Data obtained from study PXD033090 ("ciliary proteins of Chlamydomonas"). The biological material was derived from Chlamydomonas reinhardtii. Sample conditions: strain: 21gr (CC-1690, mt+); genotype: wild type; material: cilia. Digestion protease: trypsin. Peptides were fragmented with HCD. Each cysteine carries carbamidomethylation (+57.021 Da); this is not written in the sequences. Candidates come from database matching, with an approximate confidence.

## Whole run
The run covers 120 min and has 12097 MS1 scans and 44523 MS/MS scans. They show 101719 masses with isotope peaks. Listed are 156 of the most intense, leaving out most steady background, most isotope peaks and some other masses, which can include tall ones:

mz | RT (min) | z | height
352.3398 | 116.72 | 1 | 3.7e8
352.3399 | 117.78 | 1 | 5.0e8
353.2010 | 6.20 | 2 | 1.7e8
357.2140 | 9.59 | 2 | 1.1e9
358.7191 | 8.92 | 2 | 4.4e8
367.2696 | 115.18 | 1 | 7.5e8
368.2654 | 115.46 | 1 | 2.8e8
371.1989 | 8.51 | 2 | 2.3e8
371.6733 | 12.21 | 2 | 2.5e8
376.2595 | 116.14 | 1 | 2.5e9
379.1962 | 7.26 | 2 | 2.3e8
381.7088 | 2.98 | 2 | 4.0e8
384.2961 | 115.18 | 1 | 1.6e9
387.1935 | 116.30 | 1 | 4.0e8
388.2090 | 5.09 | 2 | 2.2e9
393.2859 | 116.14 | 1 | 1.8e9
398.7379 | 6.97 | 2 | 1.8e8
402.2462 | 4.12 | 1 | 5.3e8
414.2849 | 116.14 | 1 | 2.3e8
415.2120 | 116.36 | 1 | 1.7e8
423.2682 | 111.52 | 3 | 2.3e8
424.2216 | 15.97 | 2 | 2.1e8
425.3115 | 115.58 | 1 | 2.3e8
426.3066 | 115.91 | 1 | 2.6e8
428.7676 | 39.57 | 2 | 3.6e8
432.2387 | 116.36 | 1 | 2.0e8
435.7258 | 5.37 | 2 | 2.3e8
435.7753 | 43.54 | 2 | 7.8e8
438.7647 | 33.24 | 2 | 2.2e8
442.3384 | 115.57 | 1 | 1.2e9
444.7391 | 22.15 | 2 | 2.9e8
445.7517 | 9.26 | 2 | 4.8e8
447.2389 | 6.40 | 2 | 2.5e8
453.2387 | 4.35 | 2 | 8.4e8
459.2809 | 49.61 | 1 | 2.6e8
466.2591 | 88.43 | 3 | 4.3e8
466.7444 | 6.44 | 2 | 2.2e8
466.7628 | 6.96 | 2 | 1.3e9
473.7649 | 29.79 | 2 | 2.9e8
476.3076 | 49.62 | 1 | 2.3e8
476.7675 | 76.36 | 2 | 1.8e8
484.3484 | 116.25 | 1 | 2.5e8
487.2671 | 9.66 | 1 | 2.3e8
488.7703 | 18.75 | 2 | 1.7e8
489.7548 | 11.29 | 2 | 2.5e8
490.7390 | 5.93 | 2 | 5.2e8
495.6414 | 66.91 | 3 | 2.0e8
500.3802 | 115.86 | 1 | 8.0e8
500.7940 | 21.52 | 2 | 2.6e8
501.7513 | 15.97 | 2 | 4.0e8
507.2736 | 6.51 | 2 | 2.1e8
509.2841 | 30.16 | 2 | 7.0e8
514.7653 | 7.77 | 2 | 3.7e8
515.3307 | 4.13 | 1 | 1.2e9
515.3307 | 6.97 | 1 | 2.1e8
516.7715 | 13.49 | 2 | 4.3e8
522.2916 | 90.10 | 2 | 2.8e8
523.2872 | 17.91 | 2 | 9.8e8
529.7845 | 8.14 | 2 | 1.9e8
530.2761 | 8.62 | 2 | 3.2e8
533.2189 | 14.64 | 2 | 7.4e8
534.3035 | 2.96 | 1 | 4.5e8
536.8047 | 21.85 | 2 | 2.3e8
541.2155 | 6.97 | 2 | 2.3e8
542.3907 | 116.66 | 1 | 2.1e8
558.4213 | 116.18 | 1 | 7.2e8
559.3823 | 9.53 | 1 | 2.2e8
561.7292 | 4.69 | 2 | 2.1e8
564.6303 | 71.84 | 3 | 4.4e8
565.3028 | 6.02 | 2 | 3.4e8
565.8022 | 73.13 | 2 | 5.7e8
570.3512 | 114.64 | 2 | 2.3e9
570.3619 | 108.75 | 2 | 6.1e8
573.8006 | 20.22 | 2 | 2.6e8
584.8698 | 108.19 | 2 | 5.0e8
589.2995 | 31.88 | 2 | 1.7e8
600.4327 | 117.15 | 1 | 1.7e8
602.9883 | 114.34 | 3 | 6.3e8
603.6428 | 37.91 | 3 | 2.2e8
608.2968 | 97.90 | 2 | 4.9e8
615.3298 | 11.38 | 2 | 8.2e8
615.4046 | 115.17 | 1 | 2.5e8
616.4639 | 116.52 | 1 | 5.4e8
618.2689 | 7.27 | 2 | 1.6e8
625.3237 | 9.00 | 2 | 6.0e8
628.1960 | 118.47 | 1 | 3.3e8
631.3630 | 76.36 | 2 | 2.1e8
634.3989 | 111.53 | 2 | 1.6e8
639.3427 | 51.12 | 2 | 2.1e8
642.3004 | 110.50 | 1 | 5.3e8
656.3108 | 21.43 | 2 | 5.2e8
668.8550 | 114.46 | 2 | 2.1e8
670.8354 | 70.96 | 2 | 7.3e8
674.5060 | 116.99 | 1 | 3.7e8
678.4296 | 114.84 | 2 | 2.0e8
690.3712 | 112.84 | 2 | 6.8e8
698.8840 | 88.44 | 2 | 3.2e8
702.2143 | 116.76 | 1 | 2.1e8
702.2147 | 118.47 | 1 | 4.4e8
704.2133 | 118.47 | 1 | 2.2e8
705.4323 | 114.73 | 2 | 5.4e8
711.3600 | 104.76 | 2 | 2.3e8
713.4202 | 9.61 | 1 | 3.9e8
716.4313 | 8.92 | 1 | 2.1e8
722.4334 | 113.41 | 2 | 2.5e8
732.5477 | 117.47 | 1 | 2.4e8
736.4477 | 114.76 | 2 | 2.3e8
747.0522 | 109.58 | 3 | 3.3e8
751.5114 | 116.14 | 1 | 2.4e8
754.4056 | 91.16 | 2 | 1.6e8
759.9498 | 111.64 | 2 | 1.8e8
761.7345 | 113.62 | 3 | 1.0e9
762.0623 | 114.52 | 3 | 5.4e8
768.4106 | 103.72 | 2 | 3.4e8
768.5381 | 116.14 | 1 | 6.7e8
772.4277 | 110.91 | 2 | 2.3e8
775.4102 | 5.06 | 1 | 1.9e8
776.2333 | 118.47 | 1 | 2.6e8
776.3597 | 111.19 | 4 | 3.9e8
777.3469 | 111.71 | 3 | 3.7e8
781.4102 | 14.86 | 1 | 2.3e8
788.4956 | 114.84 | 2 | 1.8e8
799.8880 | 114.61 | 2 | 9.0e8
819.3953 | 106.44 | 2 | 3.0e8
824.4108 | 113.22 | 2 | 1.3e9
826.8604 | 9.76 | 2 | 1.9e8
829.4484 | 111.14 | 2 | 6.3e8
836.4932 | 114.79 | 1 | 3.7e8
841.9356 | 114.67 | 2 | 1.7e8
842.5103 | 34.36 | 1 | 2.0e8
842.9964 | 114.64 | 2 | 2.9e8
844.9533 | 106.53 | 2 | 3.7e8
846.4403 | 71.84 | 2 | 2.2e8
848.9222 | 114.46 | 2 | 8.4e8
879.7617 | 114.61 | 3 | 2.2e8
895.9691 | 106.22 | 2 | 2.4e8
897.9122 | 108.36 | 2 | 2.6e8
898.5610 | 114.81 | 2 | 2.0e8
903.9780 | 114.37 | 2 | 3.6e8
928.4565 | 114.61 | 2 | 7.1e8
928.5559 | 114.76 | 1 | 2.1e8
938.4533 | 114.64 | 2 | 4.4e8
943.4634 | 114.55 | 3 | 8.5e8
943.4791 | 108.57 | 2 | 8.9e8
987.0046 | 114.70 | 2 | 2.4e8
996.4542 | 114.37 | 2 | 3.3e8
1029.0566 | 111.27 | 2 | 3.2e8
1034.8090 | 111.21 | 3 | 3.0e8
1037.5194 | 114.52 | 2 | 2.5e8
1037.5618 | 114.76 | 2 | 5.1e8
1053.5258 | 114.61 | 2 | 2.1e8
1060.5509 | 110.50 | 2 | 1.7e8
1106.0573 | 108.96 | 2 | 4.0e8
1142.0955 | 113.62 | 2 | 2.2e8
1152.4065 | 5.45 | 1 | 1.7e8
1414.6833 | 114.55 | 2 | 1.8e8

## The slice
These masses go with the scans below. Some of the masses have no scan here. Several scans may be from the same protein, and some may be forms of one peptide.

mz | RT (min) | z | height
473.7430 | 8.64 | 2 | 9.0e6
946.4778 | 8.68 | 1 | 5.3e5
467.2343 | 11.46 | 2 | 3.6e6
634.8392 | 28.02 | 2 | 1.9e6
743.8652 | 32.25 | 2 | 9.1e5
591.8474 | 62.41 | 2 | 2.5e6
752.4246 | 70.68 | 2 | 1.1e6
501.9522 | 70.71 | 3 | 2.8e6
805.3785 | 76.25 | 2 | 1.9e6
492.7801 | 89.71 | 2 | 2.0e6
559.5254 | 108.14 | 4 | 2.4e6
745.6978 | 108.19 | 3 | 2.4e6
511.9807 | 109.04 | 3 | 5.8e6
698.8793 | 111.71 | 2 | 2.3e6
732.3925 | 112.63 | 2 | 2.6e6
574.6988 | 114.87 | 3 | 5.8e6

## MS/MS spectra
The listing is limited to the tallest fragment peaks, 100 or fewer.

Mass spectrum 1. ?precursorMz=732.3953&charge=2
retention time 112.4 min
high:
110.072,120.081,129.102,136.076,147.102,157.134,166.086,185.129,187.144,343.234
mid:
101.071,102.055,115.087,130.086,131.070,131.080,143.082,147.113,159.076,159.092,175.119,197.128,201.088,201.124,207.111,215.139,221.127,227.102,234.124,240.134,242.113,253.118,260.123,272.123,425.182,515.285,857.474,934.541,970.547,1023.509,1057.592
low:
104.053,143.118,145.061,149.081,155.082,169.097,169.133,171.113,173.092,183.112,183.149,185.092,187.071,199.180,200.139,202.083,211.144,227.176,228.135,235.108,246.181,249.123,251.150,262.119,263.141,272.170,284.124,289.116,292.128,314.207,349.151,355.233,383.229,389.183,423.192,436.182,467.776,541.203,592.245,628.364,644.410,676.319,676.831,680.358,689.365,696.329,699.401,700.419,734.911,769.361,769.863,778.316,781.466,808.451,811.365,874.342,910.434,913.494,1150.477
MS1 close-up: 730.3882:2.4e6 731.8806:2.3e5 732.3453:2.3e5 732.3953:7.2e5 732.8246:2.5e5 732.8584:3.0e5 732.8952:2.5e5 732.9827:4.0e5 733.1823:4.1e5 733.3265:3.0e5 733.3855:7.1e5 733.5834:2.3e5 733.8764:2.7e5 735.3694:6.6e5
Peptide: SATFSLSAALGDPVK
ID confidence: firm, 99%
From: AAA+ ATPase domain-containing protein (CHLRE_02g107050v5, A0A2K3E2P7)
Annotated peaks: {"120.081": "F immonium", "129.102": "y1-H2O", "130.086": "y1-NH3", "131.080": "a2", "147.113": "y1", "159.076": "b2", "242.113": "b3-H2O", "246.181": "y2", "260.123": "b3", "343.234": "y3", "389.183": "b4-H2O", "515.285": "y5", "628.364": "y6", "676.319": "b7-H2O", "680.358": "y14-NH3 2+", "699.401": "y7", "857.474": "y9", "970.547": "y10", "1057.592": "y11"}

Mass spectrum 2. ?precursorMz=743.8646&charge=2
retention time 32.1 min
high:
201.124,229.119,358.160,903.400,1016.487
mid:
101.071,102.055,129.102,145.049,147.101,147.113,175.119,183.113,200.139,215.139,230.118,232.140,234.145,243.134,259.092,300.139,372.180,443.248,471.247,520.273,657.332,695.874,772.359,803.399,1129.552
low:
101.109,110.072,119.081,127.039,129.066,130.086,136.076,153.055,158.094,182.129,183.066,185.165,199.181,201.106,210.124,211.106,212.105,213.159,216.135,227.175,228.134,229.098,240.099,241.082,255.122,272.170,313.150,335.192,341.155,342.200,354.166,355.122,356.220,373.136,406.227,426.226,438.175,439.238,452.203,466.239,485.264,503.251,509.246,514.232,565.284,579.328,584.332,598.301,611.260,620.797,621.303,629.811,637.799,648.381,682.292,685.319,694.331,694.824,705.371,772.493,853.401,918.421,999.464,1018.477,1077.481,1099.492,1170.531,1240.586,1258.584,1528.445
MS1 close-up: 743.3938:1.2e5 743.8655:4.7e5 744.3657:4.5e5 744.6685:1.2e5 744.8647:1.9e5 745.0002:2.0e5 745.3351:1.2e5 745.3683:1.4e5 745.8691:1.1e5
Peptide: VEELLMDHNATSK
ID confidence: firm, 99%
From: AAA+ ATPase domain-containing protein (CHLRE_02g107050v5, A0A2K3E2P7)
Annotated peaks: {"101.109": "K immonium", "102.055": "E immonium", "110.072": "H immonium", "129.102": "y1-H2O", "130.086": "y1-NH3", "147.113": "y1", "199.181": "internal LL-CO", "201.124": "a2", "211.106": "b2-H2O", "215.139": "internal EL-CO", "216.135": "y2-H2O", "227.175": "internal LL", "229.119": "b2", "234.145": "y2", "241.082": "internal EE-H2O", "243.134": "internal EL", "259.092": "internal EE", "335.192": "y3", "354.166": "internal EEL-H2O", "356.220": "internal ELL", "358.160": "b3", "372.180": "internal EEL", "406.227": "y4", "438.175": "internal DHNA", "443.248": "a4", "452.203": "y8 2+", "471.247": "b4", "485.264": "internal EELL", "503.251": "y5-NH3", "520.273": "y5", "565.284": "y10 2+", "584.332": "b5", "620.797": "y11-H2O 2+", "621.303": "y11-NH3 2+", "629.811": "y11 2+", "657.332": "y6", "685.319": "y12-H2O 2+", "694.331": "y12 2+", "772.359": "y7", "903.400": "y8", "999.464": "y9-NH3", "1016.487": "y9", "1129.552": "y10", "1240.586": "y11-H2O"}

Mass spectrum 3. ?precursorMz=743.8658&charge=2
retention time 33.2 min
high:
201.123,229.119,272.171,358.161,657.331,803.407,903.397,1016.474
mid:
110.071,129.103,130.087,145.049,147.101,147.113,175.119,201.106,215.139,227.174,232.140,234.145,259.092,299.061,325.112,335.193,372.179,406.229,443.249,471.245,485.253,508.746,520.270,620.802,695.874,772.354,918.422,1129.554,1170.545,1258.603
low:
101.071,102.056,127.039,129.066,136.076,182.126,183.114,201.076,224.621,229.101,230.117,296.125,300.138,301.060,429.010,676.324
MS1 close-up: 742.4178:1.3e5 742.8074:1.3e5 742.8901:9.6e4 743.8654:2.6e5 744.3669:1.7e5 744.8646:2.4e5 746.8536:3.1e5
Same precursor as scan 2. Recurring here: scan 2's y3, y4, y5, y6, y7, y8, y9 and y10.
Peptide: VEELLMDHNATSK
ID confidence: firm, 99%
From: AAA+ ATPase domain-containing protein (CHLRE_02g107050v5, A0A2K3E2P7)
Annotated peaks: {"102.056": "E immonium", "110.071": "H immonium", "129.103": "y1-H2O", "130.087": "y1-NH3", "147.113": "y1", "201.123": "a2", "227.174": "internal LL", "229.119": "b2", "234.145": "y2", "259.092": "internal EE", "335.193": "y3", "358.161": "b3", "372.179": "internal EEL", "406.229": "y4", "443.249": "a4", "471.245": "b4", "508.746": "y9 2+", "520.270": "y5", "620.802": "y11-H2O 2+", "657.331": "y6", "772.354": "y7", "903.397": "y8", "1016.474": "y9", "1129.554": "y10", "1258.603": "y11"}

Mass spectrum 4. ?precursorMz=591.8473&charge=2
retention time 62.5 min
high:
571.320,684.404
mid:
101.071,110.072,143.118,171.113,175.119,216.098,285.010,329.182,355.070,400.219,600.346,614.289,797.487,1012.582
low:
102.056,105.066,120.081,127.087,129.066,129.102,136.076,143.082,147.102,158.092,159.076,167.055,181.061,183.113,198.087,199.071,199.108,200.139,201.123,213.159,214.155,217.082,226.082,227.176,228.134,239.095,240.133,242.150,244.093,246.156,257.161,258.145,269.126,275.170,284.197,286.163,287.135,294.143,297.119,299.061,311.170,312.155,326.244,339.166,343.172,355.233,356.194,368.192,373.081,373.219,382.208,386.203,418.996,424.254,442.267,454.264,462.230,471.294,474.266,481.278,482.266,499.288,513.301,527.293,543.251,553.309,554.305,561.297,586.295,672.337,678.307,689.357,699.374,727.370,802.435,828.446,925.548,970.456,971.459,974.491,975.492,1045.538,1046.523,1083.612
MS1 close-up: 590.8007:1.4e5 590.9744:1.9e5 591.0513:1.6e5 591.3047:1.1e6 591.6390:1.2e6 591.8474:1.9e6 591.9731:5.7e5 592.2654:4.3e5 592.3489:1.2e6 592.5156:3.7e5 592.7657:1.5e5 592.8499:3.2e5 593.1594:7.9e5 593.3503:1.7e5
Peptide: VASQLLPTPTR
ID confidence: firm, 99%
From: AAA+ ATPase domain-containing protein (CHLRE_02g107050v5, A0A2K3E2P7)
Annotated peaks: {"101.071": "Q immonium", "143.118": "a2", "158.092": "y1-NH3", "159.076": "internal AS", "171.113": "b2", "175.119": "y1", "198.087": "internal SQ-H2O", "199.108": "internal PT", "214.155": "internal QL-CO", "216.098": "internal SQ", "227.176": "internal LL", "240.133": "b3-H2O", "242.150": "internal QL", "258.145": "b3", "269.126": "internal ASQ-H2O", "286.163": "y5 2+", "287.135": "internal ASQ", "311.170": "internal SQL-H2O", "329.182": "internal SQL", "355.233": "internal QLL", "356.194": "y3-NH3", "368.192": "b4-H2O", "373.219": "y3", "386.203": "b4", "400.219": "internal ASQL", "442.267": "internal SQLL", "471.294": "a5", "474.266": "y4", "481.278": "b5-H2O", "499.288": "b5", "553.309": "y5-H2O", "571.320": "y5", "684.404": "y6", "797.487": "y7", "925.548": "y8", "1012.582": "y9", "1083.612": "y10"}

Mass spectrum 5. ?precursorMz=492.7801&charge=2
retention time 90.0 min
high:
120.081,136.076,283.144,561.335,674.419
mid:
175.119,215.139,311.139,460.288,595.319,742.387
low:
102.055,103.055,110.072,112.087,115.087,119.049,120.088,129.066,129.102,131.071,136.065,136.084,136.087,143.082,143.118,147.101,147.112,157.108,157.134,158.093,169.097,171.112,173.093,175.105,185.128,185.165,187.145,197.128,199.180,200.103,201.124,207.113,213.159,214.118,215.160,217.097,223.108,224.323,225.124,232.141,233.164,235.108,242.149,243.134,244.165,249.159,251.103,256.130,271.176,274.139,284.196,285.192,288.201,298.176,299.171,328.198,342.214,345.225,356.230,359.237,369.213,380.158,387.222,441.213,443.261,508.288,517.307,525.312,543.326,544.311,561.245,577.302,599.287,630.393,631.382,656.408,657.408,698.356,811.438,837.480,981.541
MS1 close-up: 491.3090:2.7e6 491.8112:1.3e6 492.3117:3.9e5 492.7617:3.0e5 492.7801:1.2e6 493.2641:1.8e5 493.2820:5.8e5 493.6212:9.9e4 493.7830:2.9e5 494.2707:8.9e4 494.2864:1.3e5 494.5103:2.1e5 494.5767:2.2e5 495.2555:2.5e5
Peptide: FYITTALR
ID confidence: firm, 99%
From: AAA+ ATPase domain-containing protein (CHLRE_02g107050v5, A0A2K3E2P7)
Annotated peaks: {"112.087": "R-NH3 immonium", "120.081": "F immonium", "136.076": "Y immonium", "157.108": "y1-H2O", "157.134": "internal AL-CO", "158.093": "y1-NH3", "173.093": "internal TA", "175.119": "y1", "185.128": "internal AL", "187.145": "internal IT-CO", "197.128": "internal IT-H2O", "215.139": "internal IT", "256.130": "internal TTA-H2O", "271.176": "y2-NH3", "274.139": "internal TTA", "283.144": "a2", "288.201": "y2", "311.139": "b2", "342.214": "y3-NH3", "359.237": "y3", "387.222": "internal ITTA", "443.261": "y4-NH3", "460.288": "y4", "543.326": "y5-H2O", "544.311": "y5-NH3", "561.335": "y5", "656.408": "y6-H2O", "674.419": "y6", "837.480": "y7"}

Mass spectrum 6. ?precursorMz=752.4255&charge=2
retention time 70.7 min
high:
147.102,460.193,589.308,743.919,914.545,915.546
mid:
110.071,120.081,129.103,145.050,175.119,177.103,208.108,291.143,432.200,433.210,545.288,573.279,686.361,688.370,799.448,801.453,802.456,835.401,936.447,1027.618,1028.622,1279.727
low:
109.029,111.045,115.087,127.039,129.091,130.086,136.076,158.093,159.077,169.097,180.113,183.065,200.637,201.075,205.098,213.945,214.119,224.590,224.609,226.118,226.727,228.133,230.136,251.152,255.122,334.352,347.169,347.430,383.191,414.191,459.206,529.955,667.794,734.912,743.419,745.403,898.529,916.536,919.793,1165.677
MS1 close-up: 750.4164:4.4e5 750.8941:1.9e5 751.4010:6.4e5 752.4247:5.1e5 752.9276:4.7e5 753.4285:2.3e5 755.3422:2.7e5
Peptide: QPGGHLLLVGVGGSGR
ID confidence: firm, 99%
From: AAA+ ATPase domain-containing protein (CHLRE_02g107050v5, A0A2K3E2P7)
Annotated peaks: {"110.071": "H immonium", "158.093": "y1-NH3", "175.119": "y1", "208.108": "b2-H2O", "214.119": "internal GVG", "226.118": "b2", "251.152": "internal HL", "433.210": "y5", "459.206": "b5-H2O", "460.193": "b5-NH3", "573.279": "b6-NH3", "589.308": "y7", "686.361": "b7-NH3", "688.370": "y8", "743.419": "parent-H2O 2+", "743.919": "parent-NH3 2+", "799.448": "b8-NH3", "801.453": "y9", "802.456": "y9 iso1", "898.529": "b9-NH3", "914.545": "y10", "915.546": "b9", "1027.618": "y11"}

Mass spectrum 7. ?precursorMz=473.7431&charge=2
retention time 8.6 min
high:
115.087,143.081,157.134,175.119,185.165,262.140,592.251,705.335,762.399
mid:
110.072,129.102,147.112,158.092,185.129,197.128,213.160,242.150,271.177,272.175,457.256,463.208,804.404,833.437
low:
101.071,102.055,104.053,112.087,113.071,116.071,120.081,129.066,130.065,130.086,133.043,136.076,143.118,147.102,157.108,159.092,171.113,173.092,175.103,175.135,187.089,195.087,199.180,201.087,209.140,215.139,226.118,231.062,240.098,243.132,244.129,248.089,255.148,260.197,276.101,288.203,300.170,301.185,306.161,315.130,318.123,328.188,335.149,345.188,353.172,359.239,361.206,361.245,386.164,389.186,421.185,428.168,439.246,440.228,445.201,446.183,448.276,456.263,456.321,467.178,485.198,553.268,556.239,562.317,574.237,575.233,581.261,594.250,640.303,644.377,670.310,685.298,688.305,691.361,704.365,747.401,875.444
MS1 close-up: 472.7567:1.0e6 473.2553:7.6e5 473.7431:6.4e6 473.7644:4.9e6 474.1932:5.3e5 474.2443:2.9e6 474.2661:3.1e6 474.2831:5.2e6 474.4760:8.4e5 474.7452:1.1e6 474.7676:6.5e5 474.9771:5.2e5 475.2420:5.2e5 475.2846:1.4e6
Peptide: AAVLEQCR
ID confidence: firm, 99%
From: AAA+ ATPase domain-containing protein (CHLRE_02g107050v5, A0A2K3E2P7)
Annotated peaks: {"101.071": "Q immonium", "102.055": "E immonium", "112.087": "R-NH3 immonium", "115.087": "a2", "133.043": "C(cam) immonium", "143.081": "b2", "143.118": "internal AV-CO", "157.108": "y1-H2O", "158.092": "y1-NH3", "171.113": "internal AV", "175.119": "y1", "185.165": "internal VL-CO", "213.160": "internal VL", "215.139": "internal LE-CO", "242.150": "b3", "243.132": "internal LE", "318.123": "y2-NH3", "335.149": "y2", "353.172": "y5 2+", "445.201": "y3-H2O", "446.183": "y3-NH3", "463.208": "y3", "574.237": "y4-H2O", "592.251": "y4", "688.305": "y5-NH3", "705.335": "y5", "804.404": "y6", "875.444": "y7"}

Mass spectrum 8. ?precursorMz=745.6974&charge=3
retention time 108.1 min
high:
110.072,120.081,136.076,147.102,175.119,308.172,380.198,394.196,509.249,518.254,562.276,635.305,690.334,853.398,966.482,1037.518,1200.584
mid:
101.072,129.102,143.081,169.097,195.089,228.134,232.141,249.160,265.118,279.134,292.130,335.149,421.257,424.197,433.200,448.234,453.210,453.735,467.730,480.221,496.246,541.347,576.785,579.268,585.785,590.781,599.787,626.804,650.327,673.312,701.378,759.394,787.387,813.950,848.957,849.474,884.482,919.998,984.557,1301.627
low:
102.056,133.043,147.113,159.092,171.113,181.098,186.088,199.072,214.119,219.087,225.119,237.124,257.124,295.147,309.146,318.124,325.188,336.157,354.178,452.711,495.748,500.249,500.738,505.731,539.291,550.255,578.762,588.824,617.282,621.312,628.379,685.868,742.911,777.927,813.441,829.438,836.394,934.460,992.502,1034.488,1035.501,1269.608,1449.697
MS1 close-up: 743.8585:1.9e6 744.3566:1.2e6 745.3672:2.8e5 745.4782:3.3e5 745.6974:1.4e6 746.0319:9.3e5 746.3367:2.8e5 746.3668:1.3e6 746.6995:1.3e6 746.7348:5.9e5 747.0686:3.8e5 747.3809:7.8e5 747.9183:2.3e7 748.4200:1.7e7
Peptide: LGHINDHFTYALYQNICR
ID confidence: firm, 99%
From: AAA+ ATPase domain-containing protein (CHLRE_02g107050v5, A0A2K3E2P7)
Annotated peaks: {"101.072": "Q immonium", "110.072": "H immonium", "120.081": "F immonium", "133.043": "C(cam) immonium", "136.076": "Y immonium", "171.113": "b2", "175.119": "y1", "195.089": "internal GH", "228.134": "internal IN", "237.124": "internal TY-CO", "265.118": "internal TY", "292.130": "internal YQ", "308.172": "b3", "318.124": "y2-NH3", "335.149": "y2", "336.157": "internal TYA", "394.196": "b7 2+", "421.257": "b4", "448.234": "y3", "467.730": "b8 2+", "480.221": "internal HIND", "509.249": "b9-H2O 2+", "518.254": "b9 2+", "562.276": "y4", "590.781": "b10-H2O 2+", "599.787": "b10 2+", "635.305": "b11 2+", "650.327": "b6", "673.312": "y5-NH3", "690.334": "y5", "759.394": "a7", "787.387": "b7", "853.398": "y6", "934.460": "b8", "966.482": "y7", "1035.501": "b9", "1037.518": "y8", "1200.584": "y9", "1269.608": "b11", "1301.627": "y10"}

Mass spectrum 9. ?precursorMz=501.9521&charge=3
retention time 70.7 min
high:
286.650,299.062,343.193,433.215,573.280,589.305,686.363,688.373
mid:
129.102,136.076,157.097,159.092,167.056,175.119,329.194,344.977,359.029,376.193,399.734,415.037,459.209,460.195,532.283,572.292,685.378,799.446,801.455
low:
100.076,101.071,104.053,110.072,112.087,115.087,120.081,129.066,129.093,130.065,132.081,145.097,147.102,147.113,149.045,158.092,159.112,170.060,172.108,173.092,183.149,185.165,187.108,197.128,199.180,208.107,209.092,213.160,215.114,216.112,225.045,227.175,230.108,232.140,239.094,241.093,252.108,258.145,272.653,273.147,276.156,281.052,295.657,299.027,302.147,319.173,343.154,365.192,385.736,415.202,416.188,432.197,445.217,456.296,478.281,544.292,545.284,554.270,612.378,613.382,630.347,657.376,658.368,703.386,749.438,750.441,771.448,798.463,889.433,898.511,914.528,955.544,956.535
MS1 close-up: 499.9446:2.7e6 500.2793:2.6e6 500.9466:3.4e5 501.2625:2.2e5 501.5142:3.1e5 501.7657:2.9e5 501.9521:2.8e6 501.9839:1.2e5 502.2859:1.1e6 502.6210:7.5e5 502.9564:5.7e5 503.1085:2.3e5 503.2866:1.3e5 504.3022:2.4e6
Same neutral mass as scan 6, at another charge and at about the same time. Shared peaks include scan 6's y1, y5, y7, y8 and y9.
Peptide: QPGGHLLLVGVGGSGR
ID confidence: firm, 99%
From: AAA+ ATPase domain-containing protein (CHLRE_02g107050v5, A0A2K3E2P7)
Annotated peaks: {"101.071": "a1", "110.072": "H immonium", "112.087": "R-NH3 immonium", "129.102": "internal VG-CO", "157.097": "internal VG", "158.092": "y1-NH3", "175.119": "y1", "185.165": "internal LV-CO", "199.180": "internal LL-CO", "208.107": "b2-H2O", "209.092": "b2-NH3", "213.160": "internal LV", "215.114": "y2-NH3", "227.175": "internal LL", "230.108": "b5-H2O 2+", "232.140": "y2", "252.108": "internal GGH", "286.650": "b6-H2O 2+", "295.657": "b6 2+", "302.147": "y3-NH3", "319.173": "y3", "343.193": "b7-H2O 2+", "365.192": "internal GGHL", "376.193": "y4", "399.734": "b8-H2O 2+", "415.202": "y5-H2O", "416.188": "y5-NH3", "433.215": "y5", "459.209": "b5-H2O", "460.195": "b5-NH3", "532.283": "y6", "572.292": "b6-H2O", "573.280": "b6-NH3", "589.305": "y7", "685.378": "b7-H2O", "686.363": "b7-NH3", "688.373": "y8", "703.386": "b7", "798.463": "b8-H2O", "799.446": "b8-NH3", "801.455": "y9", "898.511": "b9-NH3", "955.544": "b10-NH3"}

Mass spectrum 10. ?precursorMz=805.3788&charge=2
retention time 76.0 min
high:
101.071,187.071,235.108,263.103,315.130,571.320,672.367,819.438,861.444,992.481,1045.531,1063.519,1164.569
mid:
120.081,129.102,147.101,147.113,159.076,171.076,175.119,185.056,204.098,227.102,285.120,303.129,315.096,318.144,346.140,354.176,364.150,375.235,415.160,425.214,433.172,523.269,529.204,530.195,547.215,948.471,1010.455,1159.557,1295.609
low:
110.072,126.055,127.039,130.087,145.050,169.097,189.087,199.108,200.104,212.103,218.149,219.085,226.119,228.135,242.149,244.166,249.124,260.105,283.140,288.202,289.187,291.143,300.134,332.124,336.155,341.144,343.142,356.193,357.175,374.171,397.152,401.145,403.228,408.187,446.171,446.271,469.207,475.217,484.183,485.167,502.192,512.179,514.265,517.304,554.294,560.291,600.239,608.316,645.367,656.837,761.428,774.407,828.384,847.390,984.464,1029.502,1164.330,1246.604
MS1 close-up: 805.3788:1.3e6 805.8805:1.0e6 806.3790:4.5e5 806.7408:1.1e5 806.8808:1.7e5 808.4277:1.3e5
Peptide: DFTSNPEFTPANAAK
ID confidence: firm, 99%
From: AAA+ ATPase domain-containing protein (CHLRE_02g107050v5, A0A2K3E2P7)
Annotated peaks: {"120.081": "F immonium", "129.102": "y1-H2O", "130.087": "y1-NH3", "147.113": "y1", "218.149": "y2", "235.108": "a2", "263.103": "b2", "283.140": "internal PAN", "285.120": "internal TSN-H2O", "289.187": "y3", "303.129": "internal TSN", "336.155": "a3", "341.144": "internal NPE", "346.140": "b3-H2O", "354.176": "internal PANA", "364.150": "b3", "374.171": "internal PEF", "403.228": "y4", "425.214": "internal PANAA", "433.172": "b4-H2O", "475.217": "internal PEFT", "514.265": "y10-H2O 2+", "523.269": "y10 2+", "547.215": "b5-H2O", "554.294": "y6-NH3", "571.320": "y6", "672.367": "y7", "819.438": "y8", "948.471": "y9", "1045.531": "y10", "1246.604": "y12"}
Probable second peptide in the scan: DAQMTAMSEQAASLR [z=2] - y1 175.119, b2 187.071, y2 288.202, b3 315.130, y3 375.235, b4 446.171, y4 446.271, y6 645.367, y7 774.407, y8 861.444, y9 992.481, y10 1063.519, y11 1164.569, y12 1295.609

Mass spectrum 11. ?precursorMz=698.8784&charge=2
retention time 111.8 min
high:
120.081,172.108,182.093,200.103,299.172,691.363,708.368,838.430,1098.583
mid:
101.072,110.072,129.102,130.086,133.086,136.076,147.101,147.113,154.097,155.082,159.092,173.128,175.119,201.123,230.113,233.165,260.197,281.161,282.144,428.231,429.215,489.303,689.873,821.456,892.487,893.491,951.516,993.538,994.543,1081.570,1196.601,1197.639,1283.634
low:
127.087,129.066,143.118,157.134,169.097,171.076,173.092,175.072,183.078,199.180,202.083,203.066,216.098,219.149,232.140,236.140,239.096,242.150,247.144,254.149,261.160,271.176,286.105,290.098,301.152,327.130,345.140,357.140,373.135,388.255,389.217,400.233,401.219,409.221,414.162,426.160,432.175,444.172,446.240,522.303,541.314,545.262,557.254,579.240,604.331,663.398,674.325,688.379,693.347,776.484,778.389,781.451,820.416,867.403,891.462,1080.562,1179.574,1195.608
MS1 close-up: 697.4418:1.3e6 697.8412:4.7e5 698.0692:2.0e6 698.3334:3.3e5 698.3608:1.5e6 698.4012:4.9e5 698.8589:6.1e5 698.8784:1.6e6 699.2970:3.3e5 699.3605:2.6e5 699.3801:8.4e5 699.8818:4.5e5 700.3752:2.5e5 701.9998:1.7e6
Peptide: QAVFLFSDTQIK
ID confidence: firm, 99%
From: AAA+ ATPase domain-containing protein (CHLRE_02g107050v5, A0A2K3E2P7)
Annotated peaks: {"101.072": "a1", "120.081": "F immonium", "129.102": "y1-H2O", "130.086": "y1-NH3", "147.113": "y1", "172.108": "a2", "175.072": "internal SD-CO", "182.093": "b2-H2O", "183.078": "b2-NH3", "200.103": "b2", "203.066": "internal SD", "219.149": "internal VF-CO", "230.113": "internal TQ", "233.165": "internal FL-CO", "242.150": "internal QI", "247.144": "internal VF", "260.197": "y2", "261.160": "internal FL", "271.176": "a3", "281.161": "b3-H2O", "282.144": "b3-NH3", "299.172": "b3", "327.130": "internal DTQ-H2O", "345.140": "internal DTQ", "388.255": "y3", "428.231": "b4-H2O", "429.215": "b4-NH3", "432.175": "internal SDTQ", "446.240": "b4", "489.303": "y4", "541.314": "b5-H2O", "604.331": "y5", "688.379": "b6-H2O", "689.873": "parent-H2O 2+", "691.363": "y6", "820.416": "y7-H2O", "838.430": "y7", "951.516": "y8", "1098.583": "y9"}

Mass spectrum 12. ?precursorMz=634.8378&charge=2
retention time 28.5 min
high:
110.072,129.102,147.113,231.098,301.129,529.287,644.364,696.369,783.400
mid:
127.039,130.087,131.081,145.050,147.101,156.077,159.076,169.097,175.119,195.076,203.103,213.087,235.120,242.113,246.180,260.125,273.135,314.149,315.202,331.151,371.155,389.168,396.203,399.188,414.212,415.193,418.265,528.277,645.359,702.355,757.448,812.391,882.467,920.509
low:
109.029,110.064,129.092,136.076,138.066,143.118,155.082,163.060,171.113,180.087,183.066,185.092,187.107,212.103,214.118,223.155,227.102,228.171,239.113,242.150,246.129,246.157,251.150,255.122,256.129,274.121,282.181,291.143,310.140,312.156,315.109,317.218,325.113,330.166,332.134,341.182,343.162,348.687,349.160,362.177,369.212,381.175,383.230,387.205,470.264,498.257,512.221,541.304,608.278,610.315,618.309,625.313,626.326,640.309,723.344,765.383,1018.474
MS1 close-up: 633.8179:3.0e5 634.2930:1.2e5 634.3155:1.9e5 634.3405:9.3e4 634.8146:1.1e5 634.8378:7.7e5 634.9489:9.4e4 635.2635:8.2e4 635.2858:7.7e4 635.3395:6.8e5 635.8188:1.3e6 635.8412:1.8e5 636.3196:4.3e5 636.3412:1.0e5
Peptide: NPHYLPETAVK
ID confidence: firm, 99%
From: AAA+ ATPase domain-containing protein (CHLRE_02g107050v5, A0A2K3E2P7)
Annotated peaks: {"110.072": "H immonium", "129.102": "y1-H2O", "130.087": "y1-NH3", "136.076": "Y immonium", "147.113": "y1", "195.076": "b2-NH3", "212.103": "b2", "228.171": "y2-H2O", "246.180": "y2", "317.218": "y3", "331.151": "b3-H2O", "332.134": "b3-NH3", "349.160": "b3", "399.188": "internal PETA", "414.212": "internal HYL", "418.265": "y4", "498.257": "internal PETAV", "512.221": "b4", "529.287": "y9 2+", "608.278": "b5-NH3", "625.313": "b5", "626.326": "parent-NH3 2+", "644.364": "y6", "757.448": "y7", "920.509": "y8"}

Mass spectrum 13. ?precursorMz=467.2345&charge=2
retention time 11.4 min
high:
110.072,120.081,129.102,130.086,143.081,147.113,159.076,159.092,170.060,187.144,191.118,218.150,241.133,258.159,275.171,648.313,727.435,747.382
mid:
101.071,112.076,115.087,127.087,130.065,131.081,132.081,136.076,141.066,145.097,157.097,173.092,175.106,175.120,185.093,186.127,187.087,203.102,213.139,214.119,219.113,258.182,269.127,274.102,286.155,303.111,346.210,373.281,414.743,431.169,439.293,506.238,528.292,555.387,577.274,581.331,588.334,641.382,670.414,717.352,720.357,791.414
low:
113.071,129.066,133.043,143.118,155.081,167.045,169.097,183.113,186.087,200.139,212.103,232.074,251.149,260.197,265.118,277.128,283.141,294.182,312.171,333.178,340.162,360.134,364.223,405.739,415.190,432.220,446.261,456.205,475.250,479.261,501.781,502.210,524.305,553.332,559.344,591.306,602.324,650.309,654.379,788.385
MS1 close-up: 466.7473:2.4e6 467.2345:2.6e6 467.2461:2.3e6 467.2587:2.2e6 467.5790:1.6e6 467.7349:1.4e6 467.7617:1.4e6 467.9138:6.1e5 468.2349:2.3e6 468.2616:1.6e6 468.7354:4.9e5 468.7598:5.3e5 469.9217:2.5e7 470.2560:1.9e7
Peptide: WVAACAGAK
ID confidence: firm, 99%
From: AAA+ ATPase domain-containing protein (CHLRE_02g107050v5, A0A2K3E2P7)
Annotated peaks: {"129.102": "y1-H2O", "130.086": "y1-NH3", "133.043": "C(cam) immonium", "147.113": "y1", "159.092": "W immonium", "200.139": "y2-H2O", "218.150": "y2", "258.159": "a2", "275.171": "y3", "286.155": "b2", "303.111": "internal AAC", "346.210": "y4", "360.134": "internal ACAG", "506.238": "y5", "577.274": "y6", "648.313": "y7", "747.382": "y8"}

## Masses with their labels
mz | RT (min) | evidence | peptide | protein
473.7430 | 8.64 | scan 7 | AAVLEQCR | AAA+ ATPase domain-containing protein (A0A2K3E2P7)
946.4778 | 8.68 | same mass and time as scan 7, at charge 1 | AAVLEQCR | AAA+ ATPase domain-containing protein (A0A2K3E2P7)
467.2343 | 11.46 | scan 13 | WVAACAGAK | AAA+ ATPase domain-containing protein (A0A2K3E2P7)
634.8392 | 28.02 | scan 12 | NPHYLPETAVK | AAA+ ATPase domain-containing protein (A0A2K3E2P7)
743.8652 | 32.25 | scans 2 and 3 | VEELLMDHNATSK | AAA+ ATPase domain-containing protein (A0A2K3E2P7)
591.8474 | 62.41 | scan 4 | VASQLLPTPTR | AAA+ ATPase domain-containing protein (A0A2K3E2P7)
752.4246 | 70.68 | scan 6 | QPGGHLLLVGVGGSGR | AAA+ ATPase domain-containing protein (A0A2K3E2P7)
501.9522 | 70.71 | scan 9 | QPGGHLLLVGVGGSGR | AAA+ ATPase domain-containing protein (A0A2K3E2P7)
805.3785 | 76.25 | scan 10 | DFTSNPEFTPANAAK | AAA+ ATPase domain-containing protein (A0A2K3E2P7)
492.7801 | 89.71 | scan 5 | FYITTALR | AAA+ ATPase domain-containing protein (A0A2K3E2P7)
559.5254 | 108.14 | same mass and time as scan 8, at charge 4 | LGHINDHFTYALYQNICR | AAA+ ATPase domain-containing protein (A0A2K3E2P7)
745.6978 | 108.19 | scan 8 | LGHINDHFTYALYQNICR | AAA+ ATPase domain-containing protein (A0A2K3E2P7)
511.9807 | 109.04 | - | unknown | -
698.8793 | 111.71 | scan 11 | QAVFLFSDTQIK | AAA+ ATPase domain-containing protein (A0A2K3E2P7)
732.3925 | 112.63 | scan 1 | SATFSLSAALGDPVK | AAA+ ATPase domain-containing protein (A0A2K3E2P7)
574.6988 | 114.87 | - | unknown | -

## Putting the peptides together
- Scans 1, 2, 3, 4, 5, 6, 7, 8, 9, 10, 11, 12 and 13: 11 peptides of AAA+ ATPase domain-containing protein (CHLRE_02g107050v5, A0A2K3E2P7). These scans cover residues 2285-2295, 2427-2439, 2463-2478, 2524-2535, 2562-2569, 2900-2914, 3062-3070, 3074-3088, 3208-3226 and 3384-3401 of its 4185 residues.